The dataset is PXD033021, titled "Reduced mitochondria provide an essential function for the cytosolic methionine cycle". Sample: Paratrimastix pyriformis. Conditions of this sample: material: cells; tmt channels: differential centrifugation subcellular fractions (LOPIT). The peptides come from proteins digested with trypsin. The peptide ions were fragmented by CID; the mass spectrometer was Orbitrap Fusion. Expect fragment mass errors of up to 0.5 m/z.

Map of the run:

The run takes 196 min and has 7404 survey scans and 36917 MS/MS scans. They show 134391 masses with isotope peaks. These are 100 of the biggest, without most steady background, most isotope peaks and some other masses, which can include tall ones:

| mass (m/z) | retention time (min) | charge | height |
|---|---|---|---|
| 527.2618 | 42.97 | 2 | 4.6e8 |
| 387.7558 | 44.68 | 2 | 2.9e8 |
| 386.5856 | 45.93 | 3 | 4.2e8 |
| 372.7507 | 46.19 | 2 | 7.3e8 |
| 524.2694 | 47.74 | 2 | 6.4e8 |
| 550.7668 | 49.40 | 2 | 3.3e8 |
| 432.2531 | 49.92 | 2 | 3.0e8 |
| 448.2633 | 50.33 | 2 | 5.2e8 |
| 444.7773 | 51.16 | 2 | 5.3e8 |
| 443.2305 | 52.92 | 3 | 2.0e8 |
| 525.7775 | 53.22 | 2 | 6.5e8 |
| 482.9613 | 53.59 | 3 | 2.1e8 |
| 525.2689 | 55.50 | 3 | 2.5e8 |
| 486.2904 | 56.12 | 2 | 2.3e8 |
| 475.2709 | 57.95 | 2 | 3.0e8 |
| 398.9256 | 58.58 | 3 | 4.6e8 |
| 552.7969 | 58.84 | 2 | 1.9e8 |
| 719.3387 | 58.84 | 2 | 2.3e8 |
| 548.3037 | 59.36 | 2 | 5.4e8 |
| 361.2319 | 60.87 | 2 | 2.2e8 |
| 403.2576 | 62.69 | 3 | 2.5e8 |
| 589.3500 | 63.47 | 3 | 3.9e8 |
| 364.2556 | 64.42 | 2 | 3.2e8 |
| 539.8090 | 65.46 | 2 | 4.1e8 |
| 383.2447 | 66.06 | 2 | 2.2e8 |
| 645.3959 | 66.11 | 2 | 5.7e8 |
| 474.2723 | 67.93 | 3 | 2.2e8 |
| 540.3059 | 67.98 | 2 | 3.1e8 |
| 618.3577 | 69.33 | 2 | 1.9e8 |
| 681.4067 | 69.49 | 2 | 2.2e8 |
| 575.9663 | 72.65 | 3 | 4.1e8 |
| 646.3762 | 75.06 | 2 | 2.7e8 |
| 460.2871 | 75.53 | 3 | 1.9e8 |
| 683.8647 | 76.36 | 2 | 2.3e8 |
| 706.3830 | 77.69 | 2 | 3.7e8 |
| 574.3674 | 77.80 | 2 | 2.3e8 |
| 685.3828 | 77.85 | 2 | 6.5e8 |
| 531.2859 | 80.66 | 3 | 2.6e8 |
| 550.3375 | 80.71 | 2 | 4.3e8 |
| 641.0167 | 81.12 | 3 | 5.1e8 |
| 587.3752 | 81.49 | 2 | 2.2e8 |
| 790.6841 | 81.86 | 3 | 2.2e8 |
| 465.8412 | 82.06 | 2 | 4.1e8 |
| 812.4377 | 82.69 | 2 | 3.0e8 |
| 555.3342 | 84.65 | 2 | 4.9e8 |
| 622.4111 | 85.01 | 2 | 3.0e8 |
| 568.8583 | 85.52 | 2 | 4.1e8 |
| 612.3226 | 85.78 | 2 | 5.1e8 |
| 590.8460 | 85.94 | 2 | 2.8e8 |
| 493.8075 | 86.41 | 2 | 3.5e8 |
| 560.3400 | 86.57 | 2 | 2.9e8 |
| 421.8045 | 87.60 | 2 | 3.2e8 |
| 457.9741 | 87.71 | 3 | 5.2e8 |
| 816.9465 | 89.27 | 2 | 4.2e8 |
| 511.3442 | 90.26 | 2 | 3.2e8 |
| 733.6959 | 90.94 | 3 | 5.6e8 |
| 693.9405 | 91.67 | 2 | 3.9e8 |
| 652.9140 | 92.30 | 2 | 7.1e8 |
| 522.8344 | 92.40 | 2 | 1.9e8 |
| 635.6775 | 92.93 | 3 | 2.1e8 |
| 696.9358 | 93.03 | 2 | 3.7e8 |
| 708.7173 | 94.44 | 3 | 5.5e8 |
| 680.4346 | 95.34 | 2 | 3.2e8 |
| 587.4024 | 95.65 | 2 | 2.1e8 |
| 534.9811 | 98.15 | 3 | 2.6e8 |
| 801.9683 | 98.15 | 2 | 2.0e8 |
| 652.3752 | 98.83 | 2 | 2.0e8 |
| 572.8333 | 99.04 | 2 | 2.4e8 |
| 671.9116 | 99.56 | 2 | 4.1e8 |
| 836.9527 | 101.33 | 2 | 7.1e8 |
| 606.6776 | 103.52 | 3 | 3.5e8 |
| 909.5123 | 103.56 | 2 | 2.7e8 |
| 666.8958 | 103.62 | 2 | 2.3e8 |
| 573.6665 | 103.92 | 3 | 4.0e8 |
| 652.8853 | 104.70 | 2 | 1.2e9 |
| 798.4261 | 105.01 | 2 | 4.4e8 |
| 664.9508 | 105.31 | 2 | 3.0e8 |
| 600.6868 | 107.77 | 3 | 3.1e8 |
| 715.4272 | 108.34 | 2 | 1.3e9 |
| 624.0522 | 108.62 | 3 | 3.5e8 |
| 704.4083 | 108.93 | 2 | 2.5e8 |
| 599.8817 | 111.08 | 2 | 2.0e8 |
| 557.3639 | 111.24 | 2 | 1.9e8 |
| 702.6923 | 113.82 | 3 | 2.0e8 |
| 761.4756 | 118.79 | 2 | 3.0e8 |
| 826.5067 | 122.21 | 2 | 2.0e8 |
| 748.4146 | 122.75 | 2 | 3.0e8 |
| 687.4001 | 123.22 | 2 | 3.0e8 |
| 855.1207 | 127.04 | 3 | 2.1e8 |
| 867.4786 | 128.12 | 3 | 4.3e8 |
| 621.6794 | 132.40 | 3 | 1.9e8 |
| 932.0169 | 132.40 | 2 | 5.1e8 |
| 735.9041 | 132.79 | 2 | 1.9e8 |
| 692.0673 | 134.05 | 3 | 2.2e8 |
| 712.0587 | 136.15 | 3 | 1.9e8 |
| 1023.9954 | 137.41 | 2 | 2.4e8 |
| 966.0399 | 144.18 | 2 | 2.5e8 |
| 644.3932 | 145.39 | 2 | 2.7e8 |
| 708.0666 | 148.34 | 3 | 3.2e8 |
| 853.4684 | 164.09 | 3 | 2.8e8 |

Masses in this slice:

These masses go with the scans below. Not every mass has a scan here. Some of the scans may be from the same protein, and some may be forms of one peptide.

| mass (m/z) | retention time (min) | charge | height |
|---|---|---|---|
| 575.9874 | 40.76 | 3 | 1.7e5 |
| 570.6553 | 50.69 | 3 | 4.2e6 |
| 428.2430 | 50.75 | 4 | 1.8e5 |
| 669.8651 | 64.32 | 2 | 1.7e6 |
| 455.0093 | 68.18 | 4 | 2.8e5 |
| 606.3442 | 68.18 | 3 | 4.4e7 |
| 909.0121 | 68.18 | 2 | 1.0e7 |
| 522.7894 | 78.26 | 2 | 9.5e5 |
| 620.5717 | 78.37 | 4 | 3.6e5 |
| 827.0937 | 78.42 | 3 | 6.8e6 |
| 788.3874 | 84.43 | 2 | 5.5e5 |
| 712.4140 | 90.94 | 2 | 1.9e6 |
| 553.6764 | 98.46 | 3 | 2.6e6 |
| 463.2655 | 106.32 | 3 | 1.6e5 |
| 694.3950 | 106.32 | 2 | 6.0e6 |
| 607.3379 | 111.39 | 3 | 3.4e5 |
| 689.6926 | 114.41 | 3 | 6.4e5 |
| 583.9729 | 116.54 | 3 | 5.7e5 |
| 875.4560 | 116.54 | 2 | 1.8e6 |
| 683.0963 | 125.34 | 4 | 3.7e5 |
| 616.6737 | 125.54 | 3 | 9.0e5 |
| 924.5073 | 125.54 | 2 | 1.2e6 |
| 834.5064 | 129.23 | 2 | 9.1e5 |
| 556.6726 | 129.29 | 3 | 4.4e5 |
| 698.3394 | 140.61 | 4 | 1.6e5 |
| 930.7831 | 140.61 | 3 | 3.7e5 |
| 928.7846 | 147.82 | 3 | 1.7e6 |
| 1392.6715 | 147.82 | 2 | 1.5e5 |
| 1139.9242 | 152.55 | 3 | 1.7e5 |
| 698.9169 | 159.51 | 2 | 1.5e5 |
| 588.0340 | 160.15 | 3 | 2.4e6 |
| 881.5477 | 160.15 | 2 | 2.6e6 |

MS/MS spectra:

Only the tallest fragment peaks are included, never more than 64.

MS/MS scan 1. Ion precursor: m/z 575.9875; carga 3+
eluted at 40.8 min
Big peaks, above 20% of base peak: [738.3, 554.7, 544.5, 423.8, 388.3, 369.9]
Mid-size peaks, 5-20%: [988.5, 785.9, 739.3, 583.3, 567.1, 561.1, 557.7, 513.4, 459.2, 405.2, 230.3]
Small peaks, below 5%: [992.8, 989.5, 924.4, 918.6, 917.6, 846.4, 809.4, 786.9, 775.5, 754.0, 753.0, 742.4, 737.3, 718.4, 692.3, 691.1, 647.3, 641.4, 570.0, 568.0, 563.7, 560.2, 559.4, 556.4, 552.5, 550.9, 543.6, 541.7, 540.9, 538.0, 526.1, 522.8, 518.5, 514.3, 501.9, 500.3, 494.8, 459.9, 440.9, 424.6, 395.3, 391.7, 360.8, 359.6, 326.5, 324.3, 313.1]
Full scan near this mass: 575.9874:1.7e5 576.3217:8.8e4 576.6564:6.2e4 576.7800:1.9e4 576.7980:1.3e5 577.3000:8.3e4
Candidate: [TMT6plex]-QAAM[Oxidation]AGAAAPQK[TMT6plex]H - high
Source protein: Glutamine synthetase (PAPYR_6825, A0ABQ8UJ02)
Annotation: y4++ 369.9; b6++ 388.3; y5++ 405.2; b7++ 423.8; y6++ 440.9; b8++ 459.2; b3 500.3; y2 513.4; y3 641.4; b4 647.3; b5 718.4; y4 738.3; y4 13C 739.3; b12++ 785.9; y5 809.4; b7 846.4; b8 917.6; b8 13C 918.6; b9 988.5; b9 13C 989.5

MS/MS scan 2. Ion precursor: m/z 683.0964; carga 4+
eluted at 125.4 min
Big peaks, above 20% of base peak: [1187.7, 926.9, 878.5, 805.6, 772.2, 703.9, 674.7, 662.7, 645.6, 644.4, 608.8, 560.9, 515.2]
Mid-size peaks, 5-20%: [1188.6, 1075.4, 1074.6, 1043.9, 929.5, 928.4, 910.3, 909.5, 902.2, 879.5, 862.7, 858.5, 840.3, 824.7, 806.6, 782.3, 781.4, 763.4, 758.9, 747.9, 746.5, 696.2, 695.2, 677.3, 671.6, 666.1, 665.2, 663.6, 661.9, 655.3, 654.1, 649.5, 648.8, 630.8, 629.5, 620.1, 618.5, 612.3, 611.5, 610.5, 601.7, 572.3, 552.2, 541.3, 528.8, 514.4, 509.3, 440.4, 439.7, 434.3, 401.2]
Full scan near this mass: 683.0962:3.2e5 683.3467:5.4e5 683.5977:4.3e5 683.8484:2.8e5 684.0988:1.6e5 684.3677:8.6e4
Candidate: [TMT6plex]-FGYGWSFLHGLDNQPHPLC[Carbamidomethyl]VR - high
Source protein: Glutamine synthetase (PAPYR_6825, A0ABQ8UJ02)
Annotation: y3 or b2 434.3; y13+++ 515.2; y9++ 560.9; y10++ 618.5; y5 644.4; b11++ 747.9; y13++ 772.2; y6 781.4; b12++ 805.6; b5 840.3; b13++ 862.7; y7 878.5; y7 13C 879.5; y15++ 902.2; b6-H2O 909.5; b6-H2O 13C 910.3; b14++ 926.9; b16++ 1043.9; b7 1074.6; b7 13C 1075.4; b8 1187.7; b8 13C 1188.6

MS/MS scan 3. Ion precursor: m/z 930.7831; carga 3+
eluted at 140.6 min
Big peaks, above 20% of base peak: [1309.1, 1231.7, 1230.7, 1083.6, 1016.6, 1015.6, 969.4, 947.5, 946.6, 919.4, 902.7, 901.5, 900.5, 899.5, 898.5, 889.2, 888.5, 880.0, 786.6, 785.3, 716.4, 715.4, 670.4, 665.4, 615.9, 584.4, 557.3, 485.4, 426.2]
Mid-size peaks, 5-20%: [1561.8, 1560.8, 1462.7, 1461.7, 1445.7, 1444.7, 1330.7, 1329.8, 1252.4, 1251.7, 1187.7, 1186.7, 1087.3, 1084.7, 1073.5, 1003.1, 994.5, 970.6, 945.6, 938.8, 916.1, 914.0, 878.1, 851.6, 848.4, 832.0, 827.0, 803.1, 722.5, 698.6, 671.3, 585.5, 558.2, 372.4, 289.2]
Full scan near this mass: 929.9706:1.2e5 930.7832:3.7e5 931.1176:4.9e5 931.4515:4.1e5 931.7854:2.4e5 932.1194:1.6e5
Candidate: [TMT6plex]-AALVMANN[Deamidated]GNC[Carbamidomethyl]DVFNALDLMHNR - fairly high or [TMT6plex]-AALVMAN[Deamidated]NGNC[Carbamidomethyl]DVFNALDLMHNR - very low
The site of the modification is ambiguous.
Source protein: Glycylpeptide N-tetradecanoyltransferase (PAPYR_2788, A0ABQ8UR11)
Annotation (best match): y2 289.2; b2 372.4; y3 426.2; b3 485.4; y4 557.3; y4 13C 558.2; b4 584.4; b4 13C 585.5; y10++ 615.9; y11++ 665.4; y5 670.4; y5 13C 671.3; b5 715.4; b5 13C 716.4; y6 785.3; b6 786.6; y13++ 803.1; y15++ 888.5; y7 898.5; y7 13C 899.5; b7 900.5; b7 13C 901.5; b15-H2O++ 902.7; y8 969.4; y8 13C 970.6; y17++ 1003.1; b8 1015.6; b8 13C 1016.6; y9 1083.6; y9 13C 1084.7; b10 1186.7; b10 13C 1187.7; y10 1230.7; y10 13C 1231.7; b21++ 1251.7; b22++ 1309.1; y11 1329.8; y11 13C 1330.7; y12 1444.7; b12 1461.7; b12 13C 1462.7; b13 1560.8; b13 13C 1561.8

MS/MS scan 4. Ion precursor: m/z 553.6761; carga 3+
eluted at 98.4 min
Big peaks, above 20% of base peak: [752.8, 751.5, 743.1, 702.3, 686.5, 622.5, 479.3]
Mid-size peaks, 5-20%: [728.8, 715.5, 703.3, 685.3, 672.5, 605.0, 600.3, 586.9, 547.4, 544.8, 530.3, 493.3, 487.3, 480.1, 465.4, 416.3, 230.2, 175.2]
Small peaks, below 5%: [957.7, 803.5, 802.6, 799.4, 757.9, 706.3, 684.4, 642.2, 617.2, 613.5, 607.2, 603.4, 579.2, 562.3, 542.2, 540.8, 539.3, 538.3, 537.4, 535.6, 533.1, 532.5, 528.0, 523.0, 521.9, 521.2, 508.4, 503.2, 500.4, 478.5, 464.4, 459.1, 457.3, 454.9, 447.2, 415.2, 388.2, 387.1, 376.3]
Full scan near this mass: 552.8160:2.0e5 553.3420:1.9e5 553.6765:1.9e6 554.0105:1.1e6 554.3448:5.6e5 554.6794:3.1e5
Candidate: [TMT6plex]-WALK[TMT6plex]PPGYLR - high
Source protein: Glycylpeptide N-tetradecanoyltransferase (PAPYR_2788, A0ABQ8UR11)
Annotation: y1 175.2; a1 388.2; b1 416.3; b4++ 479.3; b2 487.3; y4 508.4; b5++ 528.0; y7++ 530.3; y8++ 586.9; b3 600.3; b7++ 605.0; y9++ 622.5; b8++ 686.5; y6 702.3; y6 13C 703.3; b9++ 743.1; b4 957.7

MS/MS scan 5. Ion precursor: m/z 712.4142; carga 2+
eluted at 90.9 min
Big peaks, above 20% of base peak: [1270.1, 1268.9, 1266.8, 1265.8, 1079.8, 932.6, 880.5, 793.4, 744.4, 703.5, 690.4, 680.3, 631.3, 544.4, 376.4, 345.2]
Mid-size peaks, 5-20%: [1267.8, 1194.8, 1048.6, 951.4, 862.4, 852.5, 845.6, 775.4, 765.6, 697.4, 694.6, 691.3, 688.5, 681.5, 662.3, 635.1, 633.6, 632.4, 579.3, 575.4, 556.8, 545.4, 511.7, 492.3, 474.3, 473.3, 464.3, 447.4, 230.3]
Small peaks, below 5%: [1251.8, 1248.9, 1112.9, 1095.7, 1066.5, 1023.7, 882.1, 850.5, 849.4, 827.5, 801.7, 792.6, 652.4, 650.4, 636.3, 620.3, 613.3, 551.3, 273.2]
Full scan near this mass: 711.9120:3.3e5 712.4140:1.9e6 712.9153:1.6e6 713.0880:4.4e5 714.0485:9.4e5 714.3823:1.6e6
Candidate: [TMT6plex]-DFSTLSPAK[TMT6plex] - high
Source protein: Autophagy-related protein 27 (PAPYR_838, A0ABQ8V154)
Annotation: b1 345.2; y1 376.4; y2 447.4; a2 464.3; b2 492.3; y3 544.4; y3 13C 545.4; a3 551.3; b3 579.3; y4-H2O 613.3; y4 631.3; y4 13C 632.4; a4 652.4; b4 680.3; b4 13C 681.5; precursor-H2O++ 703.5; y5 744.4; b5-H2O 775.4; b5 793.4; y6-H2O 827.5; y6 845.6; a6 852.5; b6-H2O 862.4; b6 880.5; y7 932.6; b8 1048.6; y8 1079.8

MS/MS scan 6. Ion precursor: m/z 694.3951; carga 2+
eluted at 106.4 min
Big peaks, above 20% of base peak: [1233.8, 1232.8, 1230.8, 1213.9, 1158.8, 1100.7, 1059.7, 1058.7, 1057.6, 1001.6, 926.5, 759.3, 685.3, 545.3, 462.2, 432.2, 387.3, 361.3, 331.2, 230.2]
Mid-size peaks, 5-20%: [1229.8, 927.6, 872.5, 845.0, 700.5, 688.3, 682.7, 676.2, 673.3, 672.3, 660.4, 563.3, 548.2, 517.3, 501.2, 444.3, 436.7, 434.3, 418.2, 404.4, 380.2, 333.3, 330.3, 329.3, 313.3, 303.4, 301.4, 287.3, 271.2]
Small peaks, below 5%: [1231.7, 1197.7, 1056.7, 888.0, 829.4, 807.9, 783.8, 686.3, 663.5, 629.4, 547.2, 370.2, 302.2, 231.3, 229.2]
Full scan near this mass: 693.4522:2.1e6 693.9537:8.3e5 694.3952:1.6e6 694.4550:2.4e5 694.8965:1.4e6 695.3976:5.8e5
Candidate: [TMT6plex]-TMPEAIEVLR - high
Source protein: Glutamine synthetase (PAPYR_6825, A0ABQ8UJ02)
Annotation: y2-NH3 271.2; a1 303.4; b1 331.2; y3-NH3 370.2; y3 387.3; a2 434.3; b2-H2O 444.3; b2 462.2; y5 629.4; a4 660.4; precursor-H2O++ 685.3; b4 688.3; y6 700.5; b5 759.3; b6 872.5; y8 926.5; y8 13C 927.6; b7 1001.6; y9 1057.6; y9 13C 1058.7; b8 1100.7

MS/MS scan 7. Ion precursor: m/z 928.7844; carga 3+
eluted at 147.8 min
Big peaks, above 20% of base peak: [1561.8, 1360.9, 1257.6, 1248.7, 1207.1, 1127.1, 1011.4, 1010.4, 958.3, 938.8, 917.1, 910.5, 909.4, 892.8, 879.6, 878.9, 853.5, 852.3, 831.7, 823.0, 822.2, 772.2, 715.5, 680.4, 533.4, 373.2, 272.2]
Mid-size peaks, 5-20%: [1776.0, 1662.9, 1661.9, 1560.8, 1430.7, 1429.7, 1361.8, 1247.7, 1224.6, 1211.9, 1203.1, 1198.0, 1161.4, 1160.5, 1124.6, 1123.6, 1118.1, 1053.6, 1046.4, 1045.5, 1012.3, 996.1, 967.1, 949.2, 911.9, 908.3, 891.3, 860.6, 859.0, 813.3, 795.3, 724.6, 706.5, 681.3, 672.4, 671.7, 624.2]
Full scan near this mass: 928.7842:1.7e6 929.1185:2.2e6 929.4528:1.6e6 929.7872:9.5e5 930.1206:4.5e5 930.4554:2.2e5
Candidate: [TMT6plex]-IDQWSGEDSLSLTLTGGDFC[Carbamidomethyl]TPR - high
Source protein: Autophagy-related protein 27 (PAPYR_838, A0ABQ8V154)
Annotation: y2 272.2; y3 373.2; y4 533.4; y5 680.4; y5 13C 681.3; b11-H2O++ 715.5; b11++ 724.6; b12-H2O++ 772.2; y6 795.3; y15++ 813.3; b13++ 831.7; y7 852.3; y7 13C 853.5; b14-H2O++ 878.9; y8-H2O 891.3; y8 909.4; y8 13C 910.5; b15++ 938.8; b16-H2O++ 958.3; b16++ 967.1; y9 1010.4; y9 13C 1011.4; b7 1045.5; b7 13C 1046.4; y10 1123.6; y10 13C 1124.6; b8 1160.5; b8 13C 1161.4; y11 1224.6; b9 1247.7; b11-H2O 1429.7; b12 1560.8; b12 13C 1561.8; b13 1661.9; b13 13C 1662.9

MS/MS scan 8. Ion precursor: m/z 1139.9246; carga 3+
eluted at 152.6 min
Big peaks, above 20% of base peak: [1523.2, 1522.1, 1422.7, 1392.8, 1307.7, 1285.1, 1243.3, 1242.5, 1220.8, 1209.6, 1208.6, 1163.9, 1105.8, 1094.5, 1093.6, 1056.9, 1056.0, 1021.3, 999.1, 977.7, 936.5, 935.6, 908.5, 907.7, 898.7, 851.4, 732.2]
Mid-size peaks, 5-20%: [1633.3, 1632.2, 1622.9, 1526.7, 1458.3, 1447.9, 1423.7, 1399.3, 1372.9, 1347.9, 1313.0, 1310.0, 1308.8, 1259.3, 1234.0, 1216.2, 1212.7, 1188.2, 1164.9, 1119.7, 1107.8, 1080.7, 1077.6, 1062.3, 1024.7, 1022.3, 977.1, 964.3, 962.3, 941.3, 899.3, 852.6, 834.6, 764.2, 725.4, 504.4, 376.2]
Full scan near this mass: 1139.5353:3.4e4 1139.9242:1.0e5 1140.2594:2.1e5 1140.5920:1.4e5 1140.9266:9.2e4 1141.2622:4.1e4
Candidate: [TMT6plex]-REPLPLPPGFEWFTVDVDNQSEMQK[TMT6plex] - high
Source protein: Glycylpeptide N-tetradecanoyltransferase (PAPYR_2788, A0ABQ8UR11)
Annotation: y2 504.4; b4 725.4; b11++ 732.2; y5 851.4; b13++ 898.7; b6 935.6; b6 13C 936.5; b16++ 1056.0; y7 1093.6; y7 13C 1094.5; b17++ 1105.8; y8 1208.6; y19++ 1242.5; y9 1307.7; y9 13C 1308.8; y10 1422.7; y10 13C 1423.7; b24++ 1522.1; y12 1622.9

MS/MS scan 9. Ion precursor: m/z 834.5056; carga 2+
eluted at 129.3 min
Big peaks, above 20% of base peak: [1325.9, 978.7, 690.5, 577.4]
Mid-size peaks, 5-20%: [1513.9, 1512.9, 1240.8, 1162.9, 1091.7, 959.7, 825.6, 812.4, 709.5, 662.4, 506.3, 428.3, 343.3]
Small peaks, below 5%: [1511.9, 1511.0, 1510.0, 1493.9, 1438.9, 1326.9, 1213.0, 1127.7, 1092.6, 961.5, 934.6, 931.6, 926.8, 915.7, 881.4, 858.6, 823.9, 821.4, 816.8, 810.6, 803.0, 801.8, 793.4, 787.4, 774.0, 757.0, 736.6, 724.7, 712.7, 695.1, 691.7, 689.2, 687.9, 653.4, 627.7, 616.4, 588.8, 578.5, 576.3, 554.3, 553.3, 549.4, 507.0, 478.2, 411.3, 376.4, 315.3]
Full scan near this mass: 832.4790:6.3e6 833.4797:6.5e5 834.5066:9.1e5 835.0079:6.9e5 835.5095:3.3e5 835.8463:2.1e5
Candidate: [TMT6plex]-LYALPATPAIPGVR - high
Source protein: Glycylpeptide N-tetradecanoyltransferase (PAPYR_2788, A0ABQ8UR11)
Annotation: a1 315.3; b1 343.3; y4-NH3 411.3; y4 428.3; b2 506.3; a3 549.4; b3 577.4; b3 13C 578.5; a4 662.4; b4 690.5; y7 709.5; y8 810.6; precursor-H2O++ 825.6; b6 858.6; b7 959.7; y10 978.7; y11 1091.7; y11 13C 1092.6; b9 1127.7; y12 1162.9; b10 1240.8; y13 1325.9; y13 13C 1326.9; b13 1493.9

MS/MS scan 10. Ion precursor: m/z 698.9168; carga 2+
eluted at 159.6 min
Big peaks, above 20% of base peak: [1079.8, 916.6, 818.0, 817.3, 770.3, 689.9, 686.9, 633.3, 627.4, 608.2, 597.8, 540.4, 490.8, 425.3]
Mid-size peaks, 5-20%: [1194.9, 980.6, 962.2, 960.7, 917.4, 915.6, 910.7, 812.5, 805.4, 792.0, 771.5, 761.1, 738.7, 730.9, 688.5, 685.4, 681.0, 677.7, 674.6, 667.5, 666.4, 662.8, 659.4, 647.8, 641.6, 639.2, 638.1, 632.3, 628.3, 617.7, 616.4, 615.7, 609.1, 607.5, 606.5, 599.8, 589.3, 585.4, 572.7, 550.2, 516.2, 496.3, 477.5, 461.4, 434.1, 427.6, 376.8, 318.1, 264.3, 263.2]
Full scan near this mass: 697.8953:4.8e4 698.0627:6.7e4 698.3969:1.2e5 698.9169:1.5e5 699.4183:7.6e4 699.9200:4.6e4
Candidate: [TMT6plex]-ELLGQPLVDAL - high
Source protein: Glutamine synthetase (PAPYR_6825, A0ABQ8UJ02)
Annotation: y3 318.1; b3 585.4; y6 627.4; y6 13C 628.3; precursor-H2O++ 689.9; b5 770.3; b5 13C 771.5; y8 812.5; b7 980.6; b8 1079.8; b9 1194.9

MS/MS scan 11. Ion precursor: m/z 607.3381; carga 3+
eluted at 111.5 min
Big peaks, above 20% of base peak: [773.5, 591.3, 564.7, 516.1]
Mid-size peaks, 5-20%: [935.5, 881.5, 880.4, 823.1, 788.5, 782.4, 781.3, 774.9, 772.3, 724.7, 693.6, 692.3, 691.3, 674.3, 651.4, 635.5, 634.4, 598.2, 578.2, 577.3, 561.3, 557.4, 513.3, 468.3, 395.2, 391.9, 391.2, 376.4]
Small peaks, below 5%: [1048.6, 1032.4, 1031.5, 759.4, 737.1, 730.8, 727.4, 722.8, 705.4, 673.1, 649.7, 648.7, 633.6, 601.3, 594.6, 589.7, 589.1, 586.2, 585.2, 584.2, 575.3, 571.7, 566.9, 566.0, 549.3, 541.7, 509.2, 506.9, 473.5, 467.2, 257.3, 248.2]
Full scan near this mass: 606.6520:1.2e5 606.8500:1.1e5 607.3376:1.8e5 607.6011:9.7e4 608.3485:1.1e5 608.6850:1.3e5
Candidate: [TMT6plex]-MAEINFLC[Carbamidomethyl]VHK[TMT6plex] - fairly high
Source protein: Glycylpeptide N-tetradecanoyltransferase (PAPYR_2788, A0ABQ8UR11)
Annotation: y1 376.4; b6++ 468.3; y2 513.3; b3 561.3; y4 772.3; b5 788.5; b6 935.5; b7 1048.6

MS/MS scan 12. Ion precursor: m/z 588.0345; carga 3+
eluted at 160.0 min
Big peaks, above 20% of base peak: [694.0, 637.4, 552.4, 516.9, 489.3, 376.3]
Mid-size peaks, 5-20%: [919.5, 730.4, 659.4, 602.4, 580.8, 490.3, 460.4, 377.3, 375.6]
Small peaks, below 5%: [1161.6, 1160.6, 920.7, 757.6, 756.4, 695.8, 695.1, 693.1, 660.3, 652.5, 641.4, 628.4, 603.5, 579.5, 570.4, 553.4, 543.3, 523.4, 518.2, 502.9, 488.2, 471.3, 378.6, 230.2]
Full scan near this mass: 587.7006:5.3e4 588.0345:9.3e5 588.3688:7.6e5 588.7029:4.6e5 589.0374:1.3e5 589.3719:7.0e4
Candidate: [TMT6plex]-DIGLQYIAGLLK[TMT6plex] - high
Source protein: Glutamine synthetase (PAPYR_6825, A0ABQ8UJ02)
Annotation: y1 376.3; y1 13C 377.3; b6++ 460.4; y2-H2O 471.3; y2 489.3; y2 13C 490.3; b7++ 516.9; b8++ 552.4; b9++ 580.8; y3 602.4; y3 13C 603.5; b4 628.4; b10++ 637.4; y4 659.4; y4 13C 660.3; b11++ 694.0; y5 730.4; b5 756.4; b5 13C 757.6; b6 919.5; b6 13C 920.7; b9 1160.6; b9 13C 1161.6

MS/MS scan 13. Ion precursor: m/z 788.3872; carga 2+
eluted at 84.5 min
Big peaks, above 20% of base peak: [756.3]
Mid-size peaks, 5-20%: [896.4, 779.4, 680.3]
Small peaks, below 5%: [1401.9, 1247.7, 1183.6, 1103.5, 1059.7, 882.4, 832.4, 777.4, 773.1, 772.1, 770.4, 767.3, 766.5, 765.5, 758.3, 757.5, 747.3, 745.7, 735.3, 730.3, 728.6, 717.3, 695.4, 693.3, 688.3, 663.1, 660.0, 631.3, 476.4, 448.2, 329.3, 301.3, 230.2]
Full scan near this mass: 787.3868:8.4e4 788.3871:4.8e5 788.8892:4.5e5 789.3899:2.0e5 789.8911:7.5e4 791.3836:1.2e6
Candidate: [TMT6plex]-VFAM[Oxidation]SDQTFER - medium
Source protein: Glutamine synthetase (PAPYR_6825, A0ABQ8UJ02), if the peptide is right
Annotation: y5 680.3; precursor-H2O++ 779.4; b6 896.4; y10 1247.7

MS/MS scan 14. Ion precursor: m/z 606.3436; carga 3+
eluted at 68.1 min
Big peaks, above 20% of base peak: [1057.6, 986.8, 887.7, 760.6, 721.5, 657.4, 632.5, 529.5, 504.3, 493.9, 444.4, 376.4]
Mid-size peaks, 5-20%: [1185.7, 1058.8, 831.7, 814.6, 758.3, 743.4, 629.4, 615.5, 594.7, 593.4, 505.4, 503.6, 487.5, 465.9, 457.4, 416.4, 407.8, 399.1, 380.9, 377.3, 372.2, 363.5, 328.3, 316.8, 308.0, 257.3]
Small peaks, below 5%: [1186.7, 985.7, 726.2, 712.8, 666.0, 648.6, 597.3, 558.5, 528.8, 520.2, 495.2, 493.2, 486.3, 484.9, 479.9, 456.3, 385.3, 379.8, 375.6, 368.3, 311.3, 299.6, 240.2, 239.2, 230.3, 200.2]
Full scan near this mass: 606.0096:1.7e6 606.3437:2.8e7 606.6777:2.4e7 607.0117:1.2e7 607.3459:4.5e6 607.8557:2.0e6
Candidate: [TMT6plex]-QVTAEEVAQQQK[TMT6plex] - high
Source protein: Glutamine synthetase (PAPYR_6825, A0ABQ8UJ02)
Annotation: y3++ 316.8; y1 376.4; y1 13C 377.3; y4++ 380.9; y5++ 416.4; b6++ 444.4; b2 457.4; y6++ 465.9; b7-H2O++ 484.9; y2-H2O 486.3; y2-NH3 487.5; b7++ 493.9; y2 504.3; y2 13C 505.4; b8++ 529.5; b3 558.5; b9++ 593.4; y8++ 594.7; y3-NH3 615.5; b4 629.4; y3 632.5; b10-H2O++ 648.6; b10++ 657.4; b11++ 721.5; y4-NH3 743.4; b5 758.3; y4 760.6; y5-NH3 814.6; y5 831.7; b6 887.7; b7 986.8; b8 1057.6; b9 1185.7; b9 13C 1186.7

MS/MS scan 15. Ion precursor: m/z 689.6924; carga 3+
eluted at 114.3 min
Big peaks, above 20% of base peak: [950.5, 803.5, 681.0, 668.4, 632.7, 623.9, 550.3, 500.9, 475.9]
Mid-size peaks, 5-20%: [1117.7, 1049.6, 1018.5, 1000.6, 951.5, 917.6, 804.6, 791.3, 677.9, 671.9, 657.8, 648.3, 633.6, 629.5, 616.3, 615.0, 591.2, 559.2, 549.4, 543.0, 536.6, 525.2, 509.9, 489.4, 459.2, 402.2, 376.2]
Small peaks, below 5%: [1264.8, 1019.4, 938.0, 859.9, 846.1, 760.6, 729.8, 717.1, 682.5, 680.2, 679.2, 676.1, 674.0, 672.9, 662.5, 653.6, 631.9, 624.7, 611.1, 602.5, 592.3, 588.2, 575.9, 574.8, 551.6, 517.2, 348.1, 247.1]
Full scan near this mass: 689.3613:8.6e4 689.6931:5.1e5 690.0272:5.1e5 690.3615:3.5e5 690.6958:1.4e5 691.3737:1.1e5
Candidate: [TMT6plex]-SITASDLTVM[Oxidation]PDPATFR - fairly high
Source protein: Glutamine synthetase (PAPYR_6825, A0ABQ8UJ02)
Annotation: a2 or y7++ 402.2; y8++ 475.9; b8-H2O++ 500.9; b8++ 509.9; y9++ 525.2; b9-H2O++ 550.3; b9++ 559.2; y10++ 575.9; y5 591.2; y5 13C 592.3; b4 602.5; y11++ or b10++ 632.7; y12-H2O++ 681.0; y7 803.5; b7 917.6; y8 950.5; y8 13C 951.5; b8-H2O 1000.6; b8 1018.5; b8 13C 1019.4; y9 1049.6; b9 1117.7; b10 1264.8

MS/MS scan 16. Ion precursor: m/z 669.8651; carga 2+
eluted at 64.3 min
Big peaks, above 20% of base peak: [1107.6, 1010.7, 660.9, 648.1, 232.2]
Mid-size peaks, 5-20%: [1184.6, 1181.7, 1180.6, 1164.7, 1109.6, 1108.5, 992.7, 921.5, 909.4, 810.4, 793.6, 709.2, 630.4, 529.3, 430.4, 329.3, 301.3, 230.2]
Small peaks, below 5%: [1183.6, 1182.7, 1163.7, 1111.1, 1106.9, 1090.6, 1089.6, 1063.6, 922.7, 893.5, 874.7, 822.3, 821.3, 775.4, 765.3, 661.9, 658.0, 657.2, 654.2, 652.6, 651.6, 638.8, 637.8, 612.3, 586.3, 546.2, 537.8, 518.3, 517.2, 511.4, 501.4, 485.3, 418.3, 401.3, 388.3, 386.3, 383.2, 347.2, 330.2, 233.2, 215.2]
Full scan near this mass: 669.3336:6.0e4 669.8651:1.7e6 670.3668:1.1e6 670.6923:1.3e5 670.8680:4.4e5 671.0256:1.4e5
Candidate: [TMT6plex]-VTVTYQADGR - high
Source protein: Uncharacterized protein (PAPYR_1508, A0ABQ8URS9)
Annotation: y2-NH3 215.2; y2 232.2; a1 301.3; b1 329.3; b2 430.4; a3 501.4; b3-H2O 511.4; b3 529.3; y5 546.2; b4-H2O 612.3; b4 630.4; precursor-H2O++ 660.9; y6 709.2; b5-H2O 775.4; b5 793.6; y7 810.4; a6 893.5; y8 909.4; b6 921.5; b7 992.7; y9 1010.7; b8 1107.6; b8 13C 1108.5; b9 1164.7

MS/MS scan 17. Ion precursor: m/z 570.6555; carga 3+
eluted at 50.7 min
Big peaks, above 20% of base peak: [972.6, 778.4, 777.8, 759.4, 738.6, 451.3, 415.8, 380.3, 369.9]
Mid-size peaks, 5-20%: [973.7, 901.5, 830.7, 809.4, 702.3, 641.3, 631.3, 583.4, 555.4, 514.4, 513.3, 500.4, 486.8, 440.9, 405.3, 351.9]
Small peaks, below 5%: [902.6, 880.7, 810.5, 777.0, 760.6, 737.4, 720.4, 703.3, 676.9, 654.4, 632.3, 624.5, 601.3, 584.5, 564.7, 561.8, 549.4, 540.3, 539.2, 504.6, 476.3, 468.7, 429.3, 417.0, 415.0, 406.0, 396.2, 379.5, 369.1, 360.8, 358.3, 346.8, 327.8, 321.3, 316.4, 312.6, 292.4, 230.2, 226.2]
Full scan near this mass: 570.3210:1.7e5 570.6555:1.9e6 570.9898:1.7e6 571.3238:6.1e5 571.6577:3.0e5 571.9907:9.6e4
Compared with scan 1, this peptide measures about 16.00 Da lighter. Shared peaks include that scan's b3, y2, y4, y4++, y5, y5++ and y6++. Moved by the same mass, divided by the ion's charge: that scan's b4 to 631.3, b5 to 702.3, b6++ to 380.3, b7 to 830.7, b7++ to 415.8.
Candidate: [TMT6plex]-QAAMAGAAAPQK[TMT6plex]H - high
Source protein: Glutamine synthetase (PAPYR_6825, A0ABQ8UJ02)
Annotation: b5++ 351.9; y4++ 369.9; b6++ 380.3; y5++ 405.3; b7++ 415.8; y6++ 440.9; b8++ 451.3; y7++ 476.3; b9++ 486.8; b3 500.4; y2 513.3; y2 13C 514.4; b4 631.3; b4 13C 632.3; y12++ 676.9; b5 702.3; b5 13C 703.3; y4-H2O 720.4; y4 738.6; b6 759.4; b12++ 778.4; y5 809.4; y5 13C 810.5; b7 830.7; y6 880.7; b8 901.5; b8 13C 902.6; b9 972.6; b9 13C 973.7

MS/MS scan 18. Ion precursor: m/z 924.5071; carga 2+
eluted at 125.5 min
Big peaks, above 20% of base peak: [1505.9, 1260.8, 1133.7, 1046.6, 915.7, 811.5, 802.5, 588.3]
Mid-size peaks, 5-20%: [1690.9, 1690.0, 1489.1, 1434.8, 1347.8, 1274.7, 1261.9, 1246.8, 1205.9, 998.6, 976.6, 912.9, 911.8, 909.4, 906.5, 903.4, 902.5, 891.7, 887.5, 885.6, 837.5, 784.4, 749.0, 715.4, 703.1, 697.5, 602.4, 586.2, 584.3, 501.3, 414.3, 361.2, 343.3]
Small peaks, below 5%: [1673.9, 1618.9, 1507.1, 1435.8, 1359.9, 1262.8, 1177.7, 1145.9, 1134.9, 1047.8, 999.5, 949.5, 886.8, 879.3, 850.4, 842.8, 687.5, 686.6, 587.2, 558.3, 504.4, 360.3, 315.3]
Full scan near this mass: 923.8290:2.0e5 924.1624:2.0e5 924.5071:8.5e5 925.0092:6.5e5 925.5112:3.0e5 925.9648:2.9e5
Candidate: [TMT6plex]-IASTLSPVFDVENAR - high
Source protein: Uncharacterized protein (PAPYR_1508, A0ABQ8URS9)
Annotation: a1 315.3; b1 343.3; y3 360.3; b2 414.3; b3 501.3; b4-H2O 584.3; y5 588.3; b4 602.4; a5 687.5; b5-H2O 697.5; b5 715.4; b6-H2O 784.4; b6 802.5; y7 850.4; precursor-H2O++ 915.7; y8 949.5; b8 998.6; b8 13C 999.5; y9 1046.6; y9 13C 1047.8; y10 1133.7; b9 1145.9; y11 1246.8; b10 1260.8; b10 13C 1261.9; y12 1347.8; b11 1359.9; y13 1434.8; y13 13C 1435.8; b12 1489.1; y14 1505.9; y14 13C 1507.1; b14 1673.9

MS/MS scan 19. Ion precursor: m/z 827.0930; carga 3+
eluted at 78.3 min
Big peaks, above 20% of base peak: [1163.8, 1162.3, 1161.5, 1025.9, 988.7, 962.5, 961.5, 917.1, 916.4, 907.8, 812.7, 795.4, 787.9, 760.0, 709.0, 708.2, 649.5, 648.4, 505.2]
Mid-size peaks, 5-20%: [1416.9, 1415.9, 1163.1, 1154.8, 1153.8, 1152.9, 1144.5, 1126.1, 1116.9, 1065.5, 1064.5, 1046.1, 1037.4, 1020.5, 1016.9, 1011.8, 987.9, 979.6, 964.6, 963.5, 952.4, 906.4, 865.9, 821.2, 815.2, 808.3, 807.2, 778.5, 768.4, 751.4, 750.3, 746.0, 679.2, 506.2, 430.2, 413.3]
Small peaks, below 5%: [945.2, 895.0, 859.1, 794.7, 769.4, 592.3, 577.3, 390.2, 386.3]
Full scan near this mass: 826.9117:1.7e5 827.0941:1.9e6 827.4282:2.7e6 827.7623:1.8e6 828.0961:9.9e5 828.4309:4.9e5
Candidate: [TMT6plex]-C[Carbamidomethyl]DSSAGVGTPK[TMT6plex]PTDAFPASR - high
Source protein: Autophagy-related protein 27 (PAPYR_838, A0ABQ8V154)
Annotation: b1 390.2; y4-NH3 413.3; y4 430.2; b2 505.2; b2 13C 506.2; y5 577.3; b3 592.3; y6 648.4; y6 13C 649.5; b4 679.2; y11++ 708.2; b5 750.3; b11++ 760.0; y13-H2O++ 778.5; y13++ 787.9; precursor-H2O+++ 821.2; b13++ 859.1; y15++ 865.9; b7 906.4; b14++ 916.4; b15++ 952.4; y9 961.5; y9 13C 962.5; y18++ 987.9; b16++ 1025.9; b9 1064.5; b9 13C 1065.5; b19++ 1152.9; b10 1161.5; y11 1415.9; y11 13C 1416.9

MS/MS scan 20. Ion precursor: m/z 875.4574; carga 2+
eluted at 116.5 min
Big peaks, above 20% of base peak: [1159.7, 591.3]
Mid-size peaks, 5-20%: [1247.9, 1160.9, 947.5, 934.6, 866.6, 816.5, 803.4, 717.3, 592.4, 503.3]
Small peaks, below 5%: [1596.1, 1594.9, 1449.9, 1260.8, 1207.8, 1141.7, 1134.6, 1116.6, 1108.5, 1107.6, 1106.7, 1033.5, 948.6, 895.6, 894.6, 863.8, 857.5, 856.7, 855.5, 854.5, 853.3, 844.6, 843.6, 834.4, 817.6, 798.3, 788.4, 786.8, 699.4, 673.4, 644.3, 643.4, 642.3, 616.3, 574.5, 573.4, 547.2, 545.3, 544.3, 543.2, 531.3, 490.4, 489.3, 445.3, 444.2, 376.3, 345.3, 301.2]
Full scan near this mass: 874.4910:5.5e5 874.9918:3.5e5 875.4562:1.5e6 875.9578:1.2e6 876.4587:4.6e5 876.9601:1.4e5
Against scan 15, the neutral mass is about 317.16 Da lighter. The peaks in common include that scan's y5 and y7. Shifted by that mass: that scan's b10 to 947.5 (b7 here).
Candidate: [TMT6plex]-ASDLTVMPDPATFR - high
Source protein: Glutamine synthetase (PAPYR_6825, A0ABQ8UJ02)
Annotation: b3 503.3; y5-H2O 573.4; y5-NH3 574.5; y5 591.3; y5 13C 592.4; b4 616.3; b5 717.3; b6-H2O 798.3; y7 803.4; b6 816.5; b6 13C 817.6; precursor-H2O++ 866.6; y8 934.6; b7 947.5; b7 13C 948.6; y9 1033.5; y10 1134.6; b9 1159.7; y11 1247.9; y13 1449.9

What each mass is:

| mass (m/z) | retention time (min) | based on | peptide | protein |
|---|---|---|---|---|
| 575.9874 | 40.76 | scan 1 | [TMT6plex]-QAAM[Oxidation]AGAAAPQK[TMT6plex]H | Glutamine synthetase (A0ABQ8UJ02) |
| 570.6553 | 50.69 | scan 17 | [TMT6plex]-QAAMAGAAAPQK[TMT6plex]H | Glutamine synthetase (A0ABQ8UJ02) |
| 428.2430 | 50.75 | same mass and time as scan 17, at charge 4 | [TMT6plex]-QAAMAGAAAPQK[TMT6plex]H | Glutamine synthetase (A0ABQ8UJ02) |
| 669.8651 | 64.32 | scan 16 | [TMT6plex]-VTVTYQADGR | Uncharacterized protein (A0ABQ8URS9) |
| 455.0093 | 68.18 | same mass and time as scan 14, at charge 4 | [TMT6plex]-QVTAEEVAQQQK[TMT6plex] | Glutamine synthetase (A0ABQ8UJ02) |
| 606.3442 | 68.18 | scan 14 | [TMT6plex]-QVTAEEVAQQQK[TMT6plex] | Glutamine synthetase (A0ABQ8UJ02) |
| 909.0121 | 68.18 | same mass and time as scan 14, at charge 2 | [TMT6plex]-QVTAEEVAQQQK[TMT6plex] | Glutamine synthetase (A0ABQ8UJ02) |
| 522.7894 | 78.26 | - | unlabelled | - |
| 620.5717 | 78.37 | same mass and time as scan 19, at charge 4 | [TMT6plex]-C[Carbamidomethyl]DSSAGVGTPK[TMT6plex]PTDAFPASR | Autophagy-related protein 27 (A0ABQ8V154) |
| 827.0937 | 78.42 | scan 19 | [TMT6plex]-C[Carbamidomethyl]DSSAGVGTPK[TMT6plex]PTDAFPASR | Autophagy-related protein 27 (A0ABQ8V154) |
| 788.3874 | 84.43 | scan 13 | [TMT6plex]-VFAM[Oxidation]SDQTFER (uncertain) | Glutamine synthetase (A0ABQ8UJ02), if the peptide is right |
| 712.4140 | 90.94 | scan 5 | [TMT6plex]-DFSTLSPAK[TMT6plex] | Autophagy-related protein 27 (A0ABQ8V154) |
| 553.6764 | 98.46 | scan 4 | [TMT6plex]-WALK[TMT6plex]PPGYLR | Glycylpeptide N-tetradecanoyltransferase (A0ABQ8UR11) |
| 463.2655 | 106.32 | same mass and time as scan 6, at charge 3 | [TMT6plex]-TMPEAIEVLR | Glutamine synthetase (A0ABQ8UJ02) |
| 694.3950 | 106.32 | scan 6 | [TMT6plex]-TMPEAIEVLR | Glutamine synthetase (A0ABQ8UJ02) |
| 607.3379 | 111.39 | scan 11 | [TMT6plex]-MAEINFLC[Carbamidomethyl]VHK[TMT6plex] | Glycylpeptide N-tetradecanoyltransferase (A0ABQ8UR11) |
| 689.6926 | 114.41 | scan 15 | [TMT6plex]-SITASDLTVM[Oxidation]PDPATFR | Glutamine synthetase (A0ABQ8UJ02) |
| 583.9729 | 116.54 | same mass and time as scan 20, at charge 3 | [TMT6plex]-ASDLTVMPDPATFR | Glutamine synthetase (A0ABQ8UJ02) |
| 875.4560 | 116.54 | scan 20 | [TMT6plex]-ASDLTVMPDPATFR | Glutamine synthetase (A0ABQ8UJ02) |
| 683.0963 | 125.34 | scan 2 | [TMT6plex]-FGYGWSFLHGLDNQPHPLC[Carbamidomethyl]VR | Glutamine synthetase (A0ABQ8UJ02) |
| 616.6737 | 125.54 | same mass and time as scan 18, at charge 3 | [TMT6plex]-IASTLSPVFDVENAR | Uncharacterized protein (A0ABQ8URS9) |
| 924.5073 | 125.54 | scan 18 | [TMT6plex]-IASTLSPVFDVENAR | Uncharacterized protein (A0ABQ8URS9) |
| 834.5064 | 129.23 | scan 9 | [TMT6plex]-LYALPATPAIPGVR | Glycylpeptide N-tetradecanoyltransferase (A0ABQ8UR11) |
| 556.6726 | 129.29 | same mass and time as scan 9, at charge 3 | [TMT6plex]-LYALPATPAIPGVR | Glycylpeptide N-tetradecanoyltransferase (A0ABQ8UR11) |
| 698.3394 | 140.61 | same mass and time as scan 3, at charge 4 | [TMT6plex]-AALVMANN[Deamidated]GNC[Carbamidomethyl]DVFNALDLMHNR (site uncertain) | Glycylpeptide N-tetradecanoyltransferase (A0ABQ8UR11) |
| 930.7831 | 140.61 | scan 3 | [TMT6plex]-AALVMANN[Deamidated]GNC[Carbamidomethyl]DVFNALDLMHNR (site uncertain) | Glycylpeptide N-tetradecanoyltransferase (A0ABQ8UR11) |
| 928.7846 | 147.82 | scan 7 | [TMT6plex]-IDQWSGEDSLSLTLTGGDFC[Carbamidomethyl]TPR | Autophagy-related protein 27 (A0ABQ8V154) |
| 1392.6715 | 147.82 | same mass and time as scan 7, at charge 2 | [TMT6plex]-IDQWSGEDSLSLTLTGGDFC[Carbamidomethyl]TPR | Autophagy-related protein 27 (A0ABQ8V154) |
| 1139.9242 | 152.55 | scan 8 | [TMT6plex]-REPLPLPPGFEWFTVDVDNQSEMQK[TMT6plex] | Glycylpeptide N-tetradecanoyltransferase (A0ABQ8UR11) |
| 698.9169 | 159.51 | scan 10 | [TMT6plex]-ELLGQPLVDAL | Glutamine synthetase (A0ABQ8UJ02) |
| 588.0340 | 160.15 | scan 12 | [TMT6plex]-DIGLQYIAGLLK[TMT6plex] | Glutamine synthetase (A0ABQ8UJ02) |
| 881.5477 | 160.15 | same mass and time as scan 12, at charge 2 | [TMT6plex]-DIGLQYIAGLLK[TMT6plex] | Glutamine synthetase (A0ABQ8UJ02) |

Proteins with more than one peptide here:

- Scans 1, 2, 6, 10, 12, 14, 15, 17 and 20: 8 peptides of Glutamine synthetase (PAPYR_6825, A0ABQ8UJ02). These scans cover residues 8-19, 69-85, 94-114, 266-277, 392-401, 408-418 and 423-435 of its 435 residues. Scan 13 may belong here too.
- Scans 3, 4, 8, 9 and 11: 5 peptides of Glycylpeptide N-tetradecanoyltransferase (PAPYR_2788, A0ABQ8UR11). These scans cover residues 69-93, 121-130, 164-174, 248-261 and 361-383 of its 420 residues.
- Scans 5, 7 and 19: 3 peptides of Autophagy-related protein 27 (PAPYR_838, A0ABQ8V154). These scans cover residues 26-34, 74-96 and 112-131 of its 225 residues.
- Scans 16 and 18: 2 peptides of Uncharacterized protein (PAPYR_1508, A0ABQ8URS9). These scans cover residues 137-146 and 148-162 of its 703 residues.